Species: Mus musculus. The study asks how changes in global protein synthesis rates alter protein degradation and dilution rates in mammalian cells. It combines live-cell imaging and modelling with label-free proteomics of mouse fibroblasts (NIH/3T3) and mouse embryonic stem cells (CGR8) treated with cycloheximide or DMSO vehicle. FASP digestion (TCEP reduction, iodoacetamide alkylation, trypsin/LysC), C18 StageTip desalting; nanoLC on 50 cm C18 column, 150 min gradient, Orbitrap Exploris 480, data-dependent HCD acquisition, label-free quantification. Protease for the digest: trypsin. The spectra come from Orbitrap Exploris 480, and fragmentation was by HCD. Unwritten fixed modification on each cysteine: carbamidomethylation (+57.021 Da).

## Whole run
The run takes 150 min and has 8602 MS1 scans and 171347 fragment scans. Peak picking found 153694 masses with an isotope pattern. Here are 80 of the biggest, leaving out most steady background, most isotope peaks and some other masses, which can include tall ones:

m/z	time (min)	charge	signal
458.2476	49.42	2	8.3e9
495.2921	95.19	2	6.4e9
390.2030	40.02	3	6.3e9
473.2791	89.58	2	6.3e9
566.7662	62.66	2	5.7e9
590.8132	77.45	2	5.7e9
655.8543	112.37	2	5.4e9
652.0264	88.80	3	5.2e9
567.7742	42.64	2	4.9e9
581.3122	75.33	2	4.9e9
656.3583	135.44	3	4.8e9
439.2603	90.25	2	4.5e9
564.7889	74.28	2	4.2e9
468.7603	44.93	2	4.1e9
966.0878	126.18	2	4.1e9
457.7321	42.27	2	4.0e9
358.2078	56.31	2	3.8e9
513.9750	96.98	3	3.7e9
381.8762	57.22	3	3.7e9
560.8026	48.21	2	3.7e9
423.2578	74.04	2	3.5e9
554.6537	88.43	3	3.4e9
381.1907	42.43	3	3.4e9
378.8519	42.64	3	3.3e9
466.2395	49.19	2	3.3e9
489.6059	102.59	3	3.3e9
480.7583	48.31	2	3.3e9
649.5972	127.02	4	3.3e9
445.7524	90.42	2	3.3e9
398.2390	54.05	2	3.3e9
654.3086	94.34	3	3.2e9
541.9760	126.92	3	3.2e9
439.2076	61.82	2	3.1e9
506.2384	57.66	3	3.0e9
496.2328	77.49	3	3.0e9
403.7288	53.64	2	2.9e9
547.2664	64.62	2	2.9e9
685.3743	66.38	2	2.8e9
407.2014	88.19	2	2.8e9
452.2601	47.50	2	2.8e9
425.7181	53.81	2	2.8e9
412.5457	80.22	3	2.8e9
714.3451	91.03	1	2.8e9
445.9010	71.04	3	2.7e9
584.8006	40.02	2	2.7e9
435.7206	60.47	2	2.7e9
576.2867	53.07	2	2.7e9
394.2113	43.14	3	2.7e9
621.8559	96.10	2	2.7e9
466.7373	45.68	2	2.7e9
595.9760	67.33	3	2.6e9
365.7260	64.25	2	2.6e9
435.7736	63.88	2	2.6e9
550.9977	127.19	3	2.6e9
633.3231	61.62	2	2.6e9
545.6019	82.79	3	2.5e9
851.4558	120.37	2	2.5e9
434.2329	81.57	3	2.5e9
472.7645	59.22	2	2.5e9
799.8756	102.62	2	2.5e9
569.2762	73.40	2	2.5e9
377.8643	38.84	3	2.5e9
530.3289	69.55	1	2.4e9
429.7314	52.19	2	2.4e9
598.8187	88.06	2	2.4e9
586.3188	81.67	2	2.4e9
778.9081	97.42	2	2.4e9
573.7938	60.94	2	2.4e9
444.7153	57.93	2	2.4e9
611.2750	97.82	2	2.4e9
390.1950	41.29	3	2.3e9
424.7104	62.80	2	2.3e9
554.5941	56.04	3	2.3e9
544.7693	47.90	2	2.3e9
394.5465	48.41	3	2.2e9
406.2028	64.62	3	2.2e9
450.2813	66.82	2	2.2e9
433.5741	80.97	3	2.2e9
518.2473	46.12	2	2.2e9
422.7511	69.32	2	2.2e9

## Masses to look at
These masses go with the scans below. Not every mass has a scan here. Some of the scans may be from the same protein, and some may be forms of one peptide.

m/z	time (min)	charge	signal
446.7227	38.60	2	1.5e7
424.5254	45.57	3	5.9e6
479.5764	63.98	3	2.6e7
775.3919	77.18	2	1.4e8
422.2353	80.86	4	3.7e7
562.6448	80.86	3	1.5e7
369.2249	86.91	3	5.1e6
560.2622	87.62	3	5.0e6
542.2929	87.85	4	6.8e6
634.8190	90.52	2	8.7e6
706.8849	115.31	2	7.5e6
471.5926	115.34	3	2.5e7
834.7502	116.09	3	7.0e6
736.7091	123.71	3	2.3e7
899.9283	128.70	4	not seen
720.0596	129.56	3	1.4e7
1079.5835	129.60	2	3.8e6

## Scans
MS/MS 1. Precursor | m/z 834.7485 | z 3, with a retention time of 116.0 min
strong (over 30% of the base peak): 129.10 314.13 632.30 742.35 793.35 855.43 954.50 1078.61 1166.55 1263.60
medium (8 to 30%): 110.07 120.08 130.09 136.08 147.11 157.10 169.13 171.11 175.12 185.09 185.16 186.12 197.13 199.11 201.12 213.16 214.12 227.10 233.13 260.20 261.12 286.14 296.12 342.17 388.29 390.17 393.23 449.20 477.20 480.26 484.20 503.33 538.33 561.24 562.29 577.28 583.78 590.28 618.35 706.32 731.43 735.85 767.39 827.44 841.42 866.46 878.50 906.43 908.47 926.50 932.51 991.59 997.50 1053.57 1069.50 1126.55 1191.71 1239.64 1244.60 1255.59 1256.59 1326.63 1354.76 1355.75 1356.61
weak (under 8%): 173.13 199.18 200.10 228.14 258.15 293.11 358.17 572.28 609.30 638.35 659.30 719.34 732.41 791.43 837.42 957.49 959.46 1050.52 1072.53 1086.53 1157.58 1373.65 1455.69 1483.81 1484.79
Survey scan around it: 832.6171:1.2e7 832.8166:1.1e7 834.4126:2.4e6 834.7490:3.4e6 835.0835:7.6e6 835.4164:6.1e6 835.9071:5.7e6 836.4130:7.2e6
Peak assignments:
ion	m/z
y1 +R	175.12
y4 +ECL	577.28
y5 +E	706.32
y6 +S	793.35
y7 +L	906.43
y8 +Y	1069.50
y9 +P	1166.55
y9++	583.78
y10 +P	1263.60
y10++	632.30
b4	393.23
b5 +S	480.26
b7 +FD	742.35
b8 +L	855.43
b9 +V	954.50
b10 +V	1053.57
b12 +AD	1239.64
b8-H2O	837.42
a8	827.44
VAD internal	286.14
PPY internal	358.17
PYLSE internal	590.28
Imm-H	110.07
Imm-F	120.08
Imm-Y	136.08
Call: IAAHSFDLVVADPPYLSEECLR - 99%
Likely also present: NVQAEEMVEFSSGLK (2+), giving y1 147.11, b2 214.12, y2 260.20, y6 638.35, y7 767.39, y8 866.46, y9 997.50, y10 1126.55, y11 1255.59, y12 1326.63

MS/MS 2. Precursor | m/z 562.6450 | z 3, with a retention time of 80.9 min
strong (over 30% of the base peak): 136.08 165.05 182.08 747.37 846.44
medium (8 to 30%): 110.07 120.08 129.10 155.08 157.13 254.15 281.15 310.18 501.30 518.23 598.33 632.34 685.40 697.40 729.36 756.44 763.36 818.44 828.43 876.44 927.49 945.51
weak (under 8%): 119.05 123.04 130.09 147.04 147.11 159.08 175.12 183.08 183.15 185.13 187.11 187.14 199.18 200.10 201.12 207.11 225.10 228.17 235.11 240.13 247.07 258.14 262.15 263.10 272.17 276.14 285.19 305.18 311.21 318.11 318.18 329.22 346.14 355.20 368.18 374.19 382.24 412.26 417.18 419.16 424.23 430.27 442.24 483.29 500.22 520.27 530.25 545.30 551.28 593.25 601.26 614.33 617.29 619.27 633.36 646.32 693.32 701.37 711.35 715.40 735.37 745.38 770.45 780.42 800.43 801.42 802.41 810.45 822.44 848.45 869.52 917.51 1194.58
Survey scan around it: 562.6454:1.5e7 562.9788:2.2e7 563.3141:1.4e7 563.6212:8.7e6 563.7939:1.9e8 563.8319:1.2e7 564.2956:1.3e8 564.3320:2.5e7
Peak assignments:
ion	m/z
y1 +K	147.11
y3 +SA	305.18
y4 +H	442.24
y6 +GV	598.33
y7 +V	697.40
b2 +FS	235.11
b5 +DKD	593.25
b7 +GL	763.36
b8 +L	876.44
y1-H2O	129.10
y1-NH3	130.09
y2-NH3	201.12
y4-H2O	424.23
y5-H2O++	262.15
b12-NH3++	614.33
a2	207.11
a7	735.37
a8	848.45
Imm-H	110.07
Imm-F	120.08
Call: FSDKDGLLIVGVHSAK - 90%

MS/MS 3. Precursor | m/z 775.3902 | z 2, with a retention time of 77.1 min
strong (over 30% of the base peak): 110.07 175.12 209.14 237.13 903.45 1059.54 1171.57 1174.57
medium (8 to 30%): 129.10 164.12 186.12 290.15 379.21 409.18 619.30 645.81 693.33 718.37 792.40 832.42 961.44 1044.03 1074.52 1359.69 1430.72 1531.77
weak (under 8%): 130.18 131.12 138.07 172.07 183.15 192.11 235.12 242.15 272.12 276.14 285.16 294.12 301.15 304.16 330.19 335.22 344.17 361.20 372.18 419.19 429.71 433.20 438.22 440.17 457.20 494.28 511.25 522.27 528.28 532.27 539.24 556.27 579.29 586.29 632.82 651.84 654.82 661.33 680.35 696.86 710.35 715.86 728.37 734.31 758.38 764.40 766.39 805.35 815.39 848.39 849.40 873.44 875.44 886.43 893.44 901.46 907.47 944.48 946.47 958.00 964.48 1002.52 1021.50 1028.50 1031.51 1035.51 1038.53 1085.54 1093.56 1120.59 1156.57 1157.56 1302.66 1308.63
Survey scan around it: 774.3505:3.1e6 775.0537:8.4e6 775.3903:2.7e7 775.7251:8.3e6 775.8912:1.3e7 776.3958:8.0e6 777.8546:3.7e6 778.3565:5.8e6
Peak assignments:
ion	m/z
y1 +R	175.12
y2 +E	304.16
y3 +E	433.20
y5 +WD	734.31
y6 +A	805.35
y8 +GV	961.44
y9 +L	1074.52
y10 +P	1171.57
y10++	586.29
y11 +H	1308.63
y11++	654.82
b2 +LQ	242.15
b3 +H	379.21
y11-H2O++	645.81
b3-H2O	361.20
parent-H2O++	766.39
Imm-H	110.07
Call: LQHPLGVAWDEER - 99%
Likely also present: HVGDLGNVTAGKDGVANVSIEDR (3+), giving b2 237.13, y2 290.15, b4 409.18, y3 419.19, b5 522.27, y4 532.27, b6 579.29, y5 619.30, b7 693.33, y6 718.37, b8 792.40, y7 832.42, b9 893.44, y8 903.45, b10 964.48, y9 1002.52, b11 1021.50, y10 1059.54, y11 1174.57, y12 1302.66, y13 1359.69, y14 1430.72, y15 1531.77

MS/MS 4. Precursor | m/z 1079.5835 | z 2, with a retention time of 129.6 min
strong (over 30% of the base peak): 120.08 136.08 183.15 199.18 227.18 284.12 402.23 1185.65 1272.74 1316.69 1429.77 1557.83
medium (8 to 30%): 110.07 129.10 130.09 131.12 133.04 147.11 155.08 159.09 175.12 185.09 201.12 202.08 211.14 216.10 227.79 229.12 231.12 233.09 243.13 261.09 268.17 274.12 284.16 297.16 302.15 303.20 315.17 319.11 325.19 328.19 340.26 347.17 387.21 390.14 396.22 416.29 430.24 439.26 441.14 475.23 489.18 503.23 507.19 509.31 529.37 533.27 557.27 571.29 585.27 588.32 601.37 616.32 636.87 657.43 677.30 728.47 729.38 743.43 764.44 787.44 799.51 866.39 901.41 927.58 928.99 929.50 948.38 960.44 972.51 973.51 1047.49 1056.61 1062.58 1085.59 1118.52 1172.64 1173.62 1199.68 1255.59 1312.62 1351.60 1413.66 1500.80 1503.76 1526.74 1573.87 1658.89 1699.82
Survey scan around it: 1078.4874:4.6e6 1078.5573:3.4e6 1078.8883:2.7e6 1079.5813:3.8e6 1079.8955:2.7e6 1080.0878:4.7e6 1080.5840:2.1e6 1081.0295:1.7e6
Peak assignments:
ion	m/z
y1 +K	147.11
y3 +GV	303.20
y4 +L	416.29
y5 +L	529.37
y6 +Q	657.43
y7 +A	728.47
y8 +A	799.51
y9 +Q	927.58
y10 +E	1056.61
y11 +E	1185.65
y12 +M	1316.69
y13 +I	1429.77
y14 +A	1500.80
y15 +G	1557.83
y16 +T	1658.89
b2 +IL	227.18
b3 +L	340.26
b7	729.38
b9 +IM	973.51
y1-H2O	129.10
y1-NH3	130.09
b13-NH3	1413.66
a2	199.18
CTG internal	319.11
LLC internal	387.21
CTGA internal	390.14
Imm-C(cam)	133.04
Call: ILLCTGAIMEEQAAQLLGVK - 99%

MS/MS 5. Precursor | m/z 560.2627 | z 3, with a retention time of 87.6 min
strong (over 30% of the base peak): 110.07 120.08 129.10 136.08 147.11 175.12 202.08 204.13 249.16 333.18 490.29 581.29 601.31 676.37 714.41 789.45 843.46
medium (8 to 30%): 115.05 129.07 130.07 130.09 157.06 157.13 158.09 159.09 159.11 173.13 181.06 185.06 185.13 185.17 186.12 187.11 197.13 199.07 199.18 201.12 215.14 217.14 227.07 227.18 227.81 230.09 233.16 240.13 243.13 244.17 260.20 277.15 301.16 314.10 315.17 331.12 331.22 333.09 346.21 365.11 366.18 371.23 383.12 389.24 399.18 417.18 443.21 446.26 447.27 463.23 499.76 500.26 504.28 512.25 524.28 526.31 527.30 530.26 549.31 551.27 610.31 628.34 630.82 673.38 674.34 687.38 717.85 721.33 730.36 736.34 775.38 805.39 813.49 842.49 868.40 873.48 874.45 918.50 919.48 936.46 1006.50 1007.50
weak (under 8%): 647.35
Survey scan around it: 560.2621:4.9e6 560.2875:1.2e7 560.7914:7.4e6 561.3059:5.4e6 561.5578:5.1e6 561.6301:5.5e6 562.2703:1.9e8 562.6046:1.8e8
Peak assignments:
ion	m/z
y1 +R	175.12
y2 +R	331.22
y6++	443.21
y7++ +I	499.76
y8++ +Y	581.29
y9++ +V	630.82
y10++ +S	674.34
y11++ +S	717.85
y1-NH3	158.09
y5-NH3	721.33
y6-NH3	868.40
b2-H2O	227.07
b3-H2O	314.10
Imm-F	120.08
Imm-Y	136.08
Call: EDSSVYIFEYDRR - 99%

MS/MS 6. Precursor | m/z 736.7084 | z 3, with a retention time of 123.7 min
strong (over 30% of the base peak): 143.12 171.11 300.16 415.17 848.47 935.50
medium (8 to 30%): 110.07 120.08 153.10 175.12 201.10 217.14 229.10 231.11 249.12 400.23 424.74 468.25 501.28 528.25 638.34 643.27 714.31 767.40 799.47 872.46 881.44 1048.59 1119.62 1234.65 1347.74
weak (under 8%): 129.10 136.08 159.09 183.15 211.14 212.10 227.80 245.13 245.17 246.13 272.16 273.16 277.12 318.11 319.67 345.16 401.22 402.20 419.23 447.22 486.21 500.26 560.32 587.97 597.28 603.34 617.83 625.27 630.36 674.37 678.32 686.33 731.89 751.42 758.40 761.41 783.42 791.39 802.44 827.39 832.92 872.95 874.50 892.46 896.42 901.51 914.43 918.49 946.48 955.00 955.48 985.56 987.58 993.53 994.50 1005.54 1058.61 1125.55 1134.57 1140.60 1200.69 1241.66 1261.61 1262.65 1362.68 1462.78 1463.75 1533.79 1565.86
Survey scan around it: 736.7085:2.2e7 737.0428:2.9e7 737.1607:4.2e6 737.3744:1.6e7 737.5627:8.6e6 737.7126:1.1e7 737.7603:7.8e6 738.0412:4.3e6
Peak assignments:
ion	m/z
y1 +R	175.12
y3 +PQ	400.23
y4 +T	501.28
y5 +H	638.34
y5++	319.67
y6 +I	751.42
y7 +P	848.47
y7++	424.74
y8 +S	935.50
y8++	468.25
y9 +L	1048.59
y10 +A	1119.62
y10++	560.32
y11 +D	1234.65
y11++	617.83
y12 +L	1347.74
y12++	674.37
y13++ +D	731.89
y14 +A	1533.79
y14++	767.40
y15++ +M	832.92
y16++ +P	881.44
y17++ +F	955.00
b2 +GI	171.11
b3 +E	300.16
b4 +F	447.22
y14-H2O++	758.40
y16-NH3++	872.95
y17-NH3++	946.48
b2-H2O	153.10
a2	143.12
a3	272.16
a4	419.23
PI-CO internal	183.15
PI internal	211.14
FP internal	245.13
EF-CO internal	249.12
EF internal	277.12
MAD internal	318.11
PMAD internal	415.17
PMADL internal	528.25
PMADLD internal	643.27
Imm-H	110.07
Imm-F	120.08
Call: GIEFPMADLDALSPIHTPQR - 99%

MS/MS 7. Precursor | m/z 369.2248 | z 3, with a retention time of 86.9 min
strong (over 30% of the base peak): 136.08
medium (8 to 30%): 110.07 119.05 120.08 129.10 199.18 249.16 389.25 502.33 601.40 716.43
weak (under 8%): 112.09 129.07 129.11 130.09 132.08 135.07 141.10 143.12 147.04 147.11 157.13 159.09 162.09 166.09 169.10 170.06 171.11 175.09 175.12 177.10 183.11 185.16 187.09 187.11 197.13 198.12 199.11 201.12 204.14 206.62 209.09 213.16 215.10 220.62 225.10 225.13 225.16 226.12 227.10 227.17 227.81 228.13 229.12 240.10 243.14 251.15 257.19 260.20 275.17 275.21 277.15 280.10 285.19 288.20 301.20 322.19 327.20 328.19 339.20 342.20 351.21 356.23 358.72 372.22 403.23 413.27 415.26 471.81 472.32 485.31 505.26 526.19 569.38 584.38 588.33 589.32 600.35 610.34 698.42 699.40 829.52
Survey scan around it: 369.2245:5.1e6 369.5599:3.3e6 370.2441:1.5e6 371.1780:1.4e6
Peak assignments:
ion	m/z
y1 +K	147.11
y2 +K	275.21
y3 +N	389.25
y4 +L	502.33
y5 +V	601.40
y5++	301.20
y6 +D	716.43
y6++	358.72
y7 +L	829.52
y7++	415.26
y8++ +L	471.81
b2 +YL	277.15
b4 +LD	505.26
y1-H2O	129.10
y1-NH3	130.09
y2-H2O	257.19
y4-NH3	485.31
y5-NH3	584.38
y6-H2O	698.42
b3-H2O	372.22
b6-H2O	699.40
a2	249.16
VL-CO internal	185.16
DV-CO internal	187.11
LL-CO internal	199.18
LD-CO internal	201.12
VL internal	213.16
DV internal	215.10
LL internal	227.17
LN internal	228.13
LD internal	229.12
NK internal	243.14
VLN internal	327.20
LDV internal	328.19
LLD internal	342.20
LNK internal	356.23
Imm-Y	136.08
Call: YLLDVLNKK - 99%

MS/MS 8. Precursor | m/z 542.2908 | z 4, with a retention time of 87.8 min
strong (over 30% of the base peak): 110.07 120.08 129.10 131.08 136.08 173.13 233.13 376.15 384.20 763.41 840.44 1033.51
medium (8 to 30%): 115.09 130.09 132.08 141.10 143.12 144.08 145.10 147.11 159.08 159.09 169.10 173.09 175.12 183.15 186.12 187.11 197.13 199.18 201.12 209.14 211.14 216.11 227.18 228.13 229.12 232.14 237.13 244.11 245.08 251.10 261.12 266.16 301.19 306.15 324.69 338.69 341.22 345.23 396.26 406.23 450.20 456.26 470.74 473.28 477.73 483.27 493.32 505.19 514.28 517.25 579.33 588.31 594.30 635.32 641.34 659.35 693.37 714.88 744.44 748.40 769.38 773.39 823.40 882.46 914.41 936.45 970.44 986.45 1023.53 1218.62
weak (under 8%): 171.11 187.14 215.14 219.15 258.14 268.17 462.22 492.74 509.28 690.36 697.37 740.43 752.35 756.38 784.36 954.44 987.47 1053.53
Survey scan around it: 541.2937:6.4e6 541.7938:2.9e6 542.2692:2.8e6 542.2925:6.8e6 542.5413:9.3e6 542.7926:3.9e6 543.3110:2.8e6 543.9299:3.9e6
Peak assignments:
ion	m/z
y1 +R	175.12
y2 +G	232.14
y3 +L	345.23
y4 +Q	473.28
y5 +D	588.31
y6 +A	659.35
y7 +N	773.39
y8 +Y	936.45
y9 +P	1033.51
y9++	517.25
y11 +GK	1218.62
y13++ +PL	714.88
y14++ +P	763.41
b2 +SA	159.08
b3 +F	306.15
b6 +VHV	641.34
y4-NH3	456.26
a2	131.08
PLG internal	268.17
FVH internal	384.20
PLGK internal	396.26
FVHV internal	483.27
Imm-H	110.07
Imm-F	120.08
Imm-Y	136.08
Call: SAFVHVPPLGKPYNADQLGR - 99%

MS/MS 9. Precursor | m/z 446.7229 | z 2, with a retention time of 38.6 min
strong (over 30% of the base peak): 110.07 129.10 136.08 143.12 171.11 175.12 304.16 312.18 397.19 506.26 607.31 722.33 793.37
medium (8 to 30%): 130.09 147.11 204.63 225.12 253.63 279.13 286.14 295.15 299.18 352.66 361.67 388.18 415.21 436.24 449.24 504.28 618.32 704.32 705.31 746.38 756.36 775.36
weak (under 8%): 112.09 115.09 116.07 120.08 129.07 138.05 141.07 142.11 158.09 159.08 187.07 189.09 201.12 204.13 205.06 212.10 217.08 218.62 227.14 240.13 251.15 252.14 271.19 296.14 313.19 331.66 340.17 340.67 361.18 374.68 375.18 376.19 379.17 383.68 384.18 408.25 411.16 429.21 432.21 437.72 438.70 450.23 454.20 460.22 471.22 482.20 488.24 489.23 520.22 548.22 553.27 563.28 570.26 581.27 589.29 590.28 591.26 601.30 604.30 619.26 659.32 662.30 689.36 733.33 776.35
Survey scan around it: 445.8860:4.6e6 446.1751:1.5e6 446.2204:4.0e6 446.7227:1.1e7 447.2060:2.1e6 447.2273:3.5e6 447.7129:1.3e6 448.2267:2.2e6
Peak assignments:
ion	m/z
y1 +R	175.12
y2 +H	312.18
y3 +H	449.24
y4 +G	506.26
y4++	253.63
y5 +T	607.31
y5++	304.16
y6 +D	722.33
y6++	361.67
y7 +A	793.37
y7++	397.19
b2 +VA	171.11
b3 +D	286.14
b6 +TGH	581.27
y1-NH3	158.09
y2-NH3	295.15
y3-NH3	432.21
y4-NH3	489.23
y5-H2O	589.29
y5-NH3	590.28
y6-H2O	704.32
y6-NH3	705.31
y6-H2O++	352.66
y7-H2O	775.36
y7-NH3	776.35
y7-H2O++	388.18
a2	143.12
a6	553.27
parent-H2O++	437.72
TG-H2O internal	141.07
TG internal	159.08
AD internal	187.07
DT-CO internal	189.09
DT internal	217.08
TGH internal	296.14
DTGH internal	411.16
Imm-H	110.07
Imm-R-NH3	112.09
Call: VADTGHHR - 99%

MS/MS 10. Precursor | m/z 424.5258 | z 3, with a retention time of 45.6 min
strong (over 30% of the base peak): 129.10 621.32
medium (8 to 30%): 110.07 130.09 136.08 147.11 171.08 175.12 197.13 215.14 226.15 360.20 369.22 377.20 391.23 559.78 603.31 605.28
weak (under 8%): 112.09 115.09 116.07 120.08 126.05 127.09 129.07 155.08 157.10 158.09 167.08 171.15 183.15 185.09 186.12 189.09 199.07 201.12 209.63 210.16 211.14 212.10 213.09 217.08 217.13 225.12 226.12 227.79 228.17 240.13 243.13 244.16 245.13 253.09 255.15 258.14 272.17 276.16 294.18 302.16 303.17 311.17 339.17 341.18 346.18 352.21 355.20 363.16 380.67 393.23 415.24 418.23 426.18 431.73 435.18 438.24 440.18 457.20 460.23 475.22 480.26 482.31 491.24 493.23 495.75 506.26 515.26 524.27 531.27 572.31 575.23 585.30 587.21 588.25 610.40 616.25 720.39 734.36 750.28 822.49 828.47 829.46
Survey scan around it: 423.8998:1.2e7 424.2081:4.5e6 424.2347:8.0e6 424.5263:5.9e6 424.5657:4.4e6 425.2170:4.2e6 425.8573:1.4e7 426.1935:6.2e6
Peak assignments: nothing assigned
Call: unknown

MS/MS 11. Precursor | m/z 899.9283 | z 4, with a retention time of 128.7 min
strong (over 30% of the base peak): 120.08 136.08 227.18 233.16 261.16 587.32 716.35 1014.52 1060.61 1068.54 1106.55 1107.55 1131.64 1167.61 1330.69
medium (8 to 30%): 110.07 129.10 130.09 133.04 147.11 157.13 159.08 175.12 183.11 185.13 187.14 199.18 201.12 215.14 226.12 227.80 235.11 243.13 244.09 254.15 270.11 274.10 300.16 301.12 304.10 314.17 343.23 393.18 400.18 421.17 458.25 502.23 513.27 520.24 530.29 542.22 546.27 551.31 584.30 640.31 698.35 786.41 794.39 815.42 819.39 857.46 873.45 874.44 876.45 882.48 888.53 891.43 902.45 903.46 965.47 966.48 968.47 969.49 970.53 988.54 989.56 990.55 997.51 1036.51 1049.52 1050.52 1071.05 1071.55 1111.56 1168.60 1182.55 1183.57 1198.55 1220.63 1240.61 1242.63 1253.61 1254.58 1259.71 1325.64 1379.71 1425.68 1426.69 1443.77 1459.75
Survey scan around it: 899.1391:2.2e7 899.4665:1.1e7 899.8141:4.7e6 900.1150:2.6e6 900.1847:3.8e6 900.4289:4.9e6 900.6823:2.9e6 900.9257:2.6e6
Peak assignments:
ion	m/z
y1 +R	175.12
y7	882.48
y8 +D	997.51
y9 +A	1068.54
y10 +V	1167.61
y10++	584.30
y11 +Y	1330.69
y12 +I	1443.77
y29+++	1049.52
b3 +DGM	304.10
y4-NH3++	261.16
y9-H2O	1050.52
IAD internal	300.16
ADN internal	301.12
ADNV internal	400.18
Imm-H	110.07
Imm-F	120.08
Imm-Y	136.08
Call: DGMFSESSFNSPQGVAIADNVIYVADTENHLIR - 90%
Likely also present: SADFVVEAIGDDVGTLGFSVEGPSQAK (3+), giving y1 147.11, b2 159.08, b3 274.10, b5 520.24, y5 530.29, y6 587.32, y7 716.35, y8 815.42, b8 819.39, y9 902.45, y11 1106.55

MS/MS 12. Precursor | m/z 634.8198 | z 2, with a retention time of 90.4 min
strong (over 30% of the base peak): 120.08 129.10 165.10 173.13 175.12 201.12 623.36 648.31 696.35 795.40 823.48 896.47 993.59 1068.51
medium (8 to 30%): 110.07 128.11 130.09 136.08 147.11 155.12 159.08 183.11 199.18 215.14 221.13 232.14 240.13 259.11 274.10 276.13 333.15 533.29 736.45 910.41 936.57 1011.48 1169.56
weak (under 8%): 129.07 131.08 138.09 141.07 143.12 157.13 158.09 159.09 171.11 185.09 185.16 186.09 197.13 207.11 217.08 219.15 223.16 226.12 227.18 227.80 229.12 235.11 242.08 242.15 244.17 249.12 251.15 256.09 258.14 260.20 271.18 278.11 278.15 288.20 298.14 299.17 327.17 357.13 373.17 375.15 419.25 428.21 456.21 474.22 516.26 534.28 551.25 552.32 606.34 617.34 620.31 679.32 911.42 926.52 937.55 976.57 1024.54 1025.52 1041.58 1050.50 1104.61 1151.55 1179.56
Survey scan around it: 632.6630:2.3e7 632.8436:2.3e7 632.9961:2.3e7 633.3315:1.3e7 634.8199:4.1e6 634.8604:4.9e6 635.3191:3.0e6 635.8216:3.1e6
Peak assignments:
ion	m/z
y1 +R	175.12
y2 +L	288.20
y3 +M	419.25
y4 +N	533.29
y5 +Y	696.35
y7 +TV	896.47
y9 +GD	1068.51
y10 +T	1169.56
b2 +VT	201.12
b3 +G	258.14
b4 +D	373.17
b5 +T	474.22
y1-NH3	158.09
y2-NH3	271.18
y4-NH3	516.26
y5-NH3	679.32
y9-H2O	1050.50
y10-H2O	1151.55
b2-H2O	183.11
b3-H2O	240.13
b5-H2O	456.21
a2	173.13
TGD-H2O internal	256.09
TGD internal	274.10
TGDT internal	375.15
Imm-Y	136.08
Call: VTGDTVYNMLR - 99%
Likely also present: FQGLSLPTHLR (2+), giving b2 276.13, b3 333.15, y5 623.36, y7 823.48, y9 993.59

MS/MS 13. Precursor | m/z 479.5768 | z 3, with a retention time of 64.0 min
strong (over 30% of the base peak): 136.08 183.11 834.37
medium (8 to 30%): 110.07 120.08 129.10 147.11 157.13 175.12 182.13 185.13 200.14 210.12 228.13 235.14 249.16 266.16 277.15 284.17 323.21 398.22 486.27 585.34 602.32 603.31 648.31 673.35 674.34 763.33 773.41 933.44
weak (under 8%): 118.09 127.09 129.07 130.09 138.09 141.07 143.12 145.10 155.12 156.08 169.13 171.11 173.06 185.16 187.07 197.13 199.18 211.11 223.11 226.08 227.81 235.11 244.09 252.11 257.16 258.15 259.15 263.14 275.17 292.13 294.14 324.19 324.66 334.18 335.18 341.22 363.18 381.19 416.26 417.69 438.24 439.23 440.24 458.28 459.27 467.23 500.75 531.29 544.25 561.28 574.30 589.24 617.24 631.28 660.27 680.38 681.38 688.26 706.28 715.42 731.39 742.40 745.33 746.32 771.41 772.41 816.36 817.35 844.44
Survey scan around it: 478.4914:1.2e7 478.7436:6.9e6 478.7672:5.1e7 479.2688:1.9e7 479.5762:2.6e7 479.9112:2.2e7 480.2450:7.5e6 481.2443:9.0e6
Peak assignments:
ion	m/z
y1 +K	147.11
y2 +H	284.17
y3 +N	398.22
y4 +Y	561.28
y5 +S	648.31
y5++	324.66
y6 +D	763.33
y7 +A	834.37
y7++	417.69
y8 +V	933.44
y8++	467.23
b2 +QV	228.13
b3 +L	341.22
y1-H2O	129.10
y1-NH3	130.09
y2-H2O	266.16
y3-NH3	381.19
y4-NH3	544.25
y5-NH3	631.28
y6-H2O	745.33
y6-NH3	746.32
y7-H2O	816.36
y7-NH3	817.35
b2-H2O	210.12
b2-NH3	211.11
b3-H2O	323.21
b3-NH3	324.19
b4-H2O	486.27
b5-H2O	585.34
b7-H2O	771.41
a2	200.14
VA-CO internal	143.12
VA internal	171.11
AD internal	187.07
YV-CO internal	235.14
LY-CO internal	249.16
NH internal	252.11
YV internal	263.14
LY internal	277.15
YVA internal	334.18
Imm-H	110.07
Imm-Y	136.08
Call: QVLYVADSYNHK - 99%

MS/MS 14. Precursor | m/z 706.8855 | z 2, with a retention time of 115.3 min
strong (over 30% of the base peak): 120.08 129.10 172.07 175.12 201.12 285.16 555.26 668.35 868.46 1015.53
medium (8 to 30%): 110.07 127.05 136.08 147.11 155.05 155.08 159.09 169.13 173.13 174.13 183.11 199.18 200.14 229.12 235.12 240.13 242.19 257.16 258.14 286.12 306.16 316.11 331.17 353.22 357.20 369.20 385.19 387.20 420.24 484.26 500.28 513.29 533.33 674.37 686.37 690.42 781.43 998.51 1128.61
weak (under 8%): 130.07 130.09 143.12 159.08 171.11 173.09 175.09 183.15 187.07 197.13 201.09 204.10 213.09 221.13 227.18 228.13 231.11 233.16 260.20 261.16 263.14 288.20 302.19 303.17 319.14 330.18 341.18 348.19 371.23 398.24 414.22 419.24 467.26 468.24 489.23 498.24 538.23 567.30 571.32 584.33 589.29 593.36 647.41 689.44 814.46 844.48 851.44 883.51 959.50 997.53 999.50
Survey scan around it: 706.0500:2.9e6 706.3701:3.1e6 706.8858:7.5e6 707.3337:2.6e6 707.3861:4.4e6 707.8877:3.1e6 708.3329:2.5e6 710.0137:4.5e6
Peak assignments:
ion	m/z
y1 +R	175.12
y3 +GH	369.20
y4 +E	498.24
y5 +G	555.26
y6 +I	668.35
y7 +L	781.43
y8 +S	868.46
y9 +F	1015.53
y10 +L	1128.61
b2 +GN	172.07
b3 +L	285.16
b4 +L	398.24
y5-NH3	538.23
y8-NH3	851.44
y9-H2O	997.53
y9-NH3	998.51
b2-NH3	155.05
a3	257.16
IG-CO internal	143.12
GE-CO internal	159.08
IG internal	171.11
SL-CO internal	173.13
SL-H2O internal	183.11
GE internal	187.07
LL-CO internal	199.18
NL-CO internal	200.14
SL internal	201.12
LL internal	227.18
NL internal	228.13
LF-CO internal	233.16
LF internal	261.16
LFS-H2O internal	330.18
LFS internal	348.19
SLIG internal	371.23
Imm-H	110.07
Imm-F	120.08
Call: GNLLFSLIGEGHR - 99%

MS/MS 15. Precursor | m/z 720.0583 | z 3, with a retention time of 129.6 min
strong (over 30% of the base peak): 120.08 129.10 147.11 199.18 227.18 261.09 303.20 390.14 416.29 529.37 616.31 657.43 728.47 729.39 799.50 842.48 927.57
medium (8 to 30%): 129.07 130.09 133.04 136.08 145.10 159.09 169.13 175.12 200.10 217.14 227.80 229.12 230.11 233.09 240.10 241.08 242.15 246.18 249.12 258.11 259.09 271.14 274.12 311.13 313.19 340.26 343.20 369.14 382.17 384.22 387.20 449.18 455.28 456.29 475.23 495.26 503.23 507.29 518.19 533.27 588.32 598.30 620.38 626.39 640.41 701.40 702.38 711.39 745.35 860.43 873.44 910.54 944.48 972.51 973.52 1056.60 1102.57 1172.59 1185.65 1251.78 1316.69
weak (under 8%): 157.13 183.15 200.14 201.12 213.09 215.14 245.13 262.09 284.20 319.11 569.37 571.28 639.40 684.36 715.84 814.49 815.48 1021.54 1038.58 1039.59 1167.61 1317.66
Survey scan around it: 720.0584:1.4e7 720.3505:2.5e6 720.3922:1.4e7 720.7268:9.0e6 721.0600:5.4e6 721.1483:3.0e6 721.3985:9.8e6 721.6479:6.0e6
The same neutral mass as scan 4, in a different charge state and at about the same time. The peaks in common include scan 4's y5, y6, y7, y8, y9, y10, y11 and y12.
Peak assignments:
ion	m/z
y1 +K	147.11
y2 +V	246.18
y3 +G	303.20
y4 +L	416.29
y5 +L	529.37
y6 +Q	657.43
y7 +A	728.47
y8 +A	799.50
y9 +Q	927.57
y10 +E	1056.60
y11 +E	1185.65
y12 +M	1316.69
b2 +IL	227.18
b3 +L	340.26
b7	729.39
b8 +I	842.48
b9 +M	973.52
b10 +E	1102.57
y1-H2O	129.10
y1-NH3	130.09
y9-NH3	910.54
b7-H2O	711.39
a2	199.18
a7	701.40
GA internal	129.07
QA internal	200.10
IM-CO internal	217.14
TGA internal	230.11
ME-CO internal	233.09
EQ-H2O internal	240.10
EE-H2O internal	241.08
QL internal	242.15
IM internal	245.13
EQ internal	258.11
EE internal	259.09
ME internal	261.09
CT internal	262.09
QAA internal	271.14
LC internal	274.12
LLG internal	284.20
AQL internal	313.19
CTG internal	319.11
TGAI internal	343.20
AAQL internal	384.22
MEEQ internal	518.19
Imm-C(cam)	133.04
Call: ILLCTGAIMEEQAAQLLGVK - 99%
Likely also present: EFLDFFWDIAKPDQETR (3+), giving y1 175.12, y4 533.27, y6 745.35, y7 873.44, y8 944.48, y10 1172.59

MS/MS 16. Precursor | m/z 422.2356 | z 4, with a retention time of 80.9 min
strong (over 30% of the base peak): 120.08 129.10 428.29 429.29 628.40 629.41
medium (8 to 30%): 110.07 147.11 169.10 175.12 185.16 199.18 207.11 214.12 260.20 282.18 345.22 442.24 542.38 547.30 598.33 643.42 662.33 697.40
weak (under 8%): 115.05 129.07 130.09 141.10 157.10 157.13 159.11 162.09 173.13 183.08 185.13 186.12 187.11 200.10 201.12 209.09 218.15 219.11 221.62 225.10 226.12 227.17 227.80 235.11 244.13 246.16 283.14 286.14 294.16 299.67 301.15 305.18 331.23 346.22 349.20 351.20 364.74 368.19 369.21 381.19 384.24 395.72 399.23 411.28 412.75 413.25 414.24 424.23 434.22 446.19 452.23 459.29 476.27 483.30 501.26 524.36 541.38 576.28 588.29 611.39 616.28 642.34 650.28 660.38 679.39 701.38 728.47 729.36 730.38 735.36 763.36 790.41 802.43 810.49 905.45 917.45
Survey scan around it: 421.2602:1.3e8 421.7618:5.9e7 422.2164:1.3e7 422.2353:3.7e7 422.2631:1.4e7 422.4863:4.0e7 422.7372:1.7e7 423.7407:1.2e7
Same neutral mass as scan 2, at another charge and at about the same time. Recurring here: scan 2's b2, b7, y1, y3, y4, y6 and y7.
Peak assignments:
ion	m/z
y1 +K	147.11
y2 +A	218.15
y3 +S	305.18
y4 +H	442.24
y4++	221.62
y6 +GV	598.33
y6++	299.67
y7 +V	697.40
y7++	349.20
y8 +I	810.49
y10+++ +LL	346.22
b2 +FS	235.11
b6	650.28
b7 +L	763.36
y1-H2O	129.10
y1-NH3	130.09
y2-NH3	201.12
y4-H2O	424.23
y7-H2O	679.39
y13-NH3++	660.38
a2	207.11
a7	735.36
DGL internal	286.14
GVH internal	294.16
GVHS internal	381.19
SDKD internal	446.19
Imm-H	110.07
Imm-F	120.08
Call: FSDKDGLLIVGVHSAK - 99%
Likely also present: GGVSLPALK (2+), giving b2 115.05, b3 214.12, y2 260.20, b4 301.15, y3 331.23, b5 414.24, y4 428.29, y6 628.40

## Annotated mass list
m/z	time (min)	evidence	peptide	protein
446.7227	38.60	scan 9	VADTGHHR	Nhlrc2
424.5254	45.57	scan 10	not assigned	-
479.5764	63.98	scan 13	QVLYVADSYNHK	Nhlrc2
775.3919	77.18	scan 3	LQHPLGVAWDEER	Nhlrc2
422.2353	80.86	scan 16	FSDKDGLLIVGVHSAK	Nhlrc2
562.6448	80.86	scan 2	FSDKDGLLIVGVHSAK	Nhlrc2
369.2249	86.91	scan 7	YLLDVLNKK	Tubgcp3
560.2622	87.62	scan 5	EDSSVYIFEYDRR	Eef1akmt1
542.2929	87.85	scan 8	SAFVHVPPLGKPYNADQLGR	Pgpep1
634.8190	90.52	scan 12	VTGDTVYNMLR	Cwc27
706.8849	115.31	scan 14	GNLLFSLIGEGHR	Nhlrc2
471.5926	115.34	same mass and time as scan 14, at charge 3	GNLLFSLIGEGHR	Nhlrc2
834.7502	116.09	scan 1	IAAHSFDLVVADPPYLSEECLR	Eef1akmt1
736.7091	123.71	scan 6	GIEFPMADLDALSPIHTPQR	Tom1l2
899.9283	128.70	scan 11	DGMFSESSFNSPQGVAIADNVIYVADTENHLIR	Nhlrc2
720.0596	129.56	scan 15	ILLCTGAIMEEQAAQLLGVK	Eef1akmt1
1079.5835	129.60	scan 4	ILLCTGAIMEEQAAQLLGVK	Eef1akmt1

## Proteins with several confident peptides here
- Scans 1, 4, 5 and 15: 3 peptides of EEF1A lysine methyltransferase 1 (Eef1akmt1, Q9CY45). These scans cover residues 95-107, 130-151 and 165-184 of its 214 residues.
- Scans 2, 3, 9, 11, 13, 14 and 16: 6 peptides of NHL repeat-containing protein 2 (Nhlrc2, Q8BZW8). These scans cover residues 107-122, 172-184, 240-247, 270-302 and 474-498 of its 725 residues.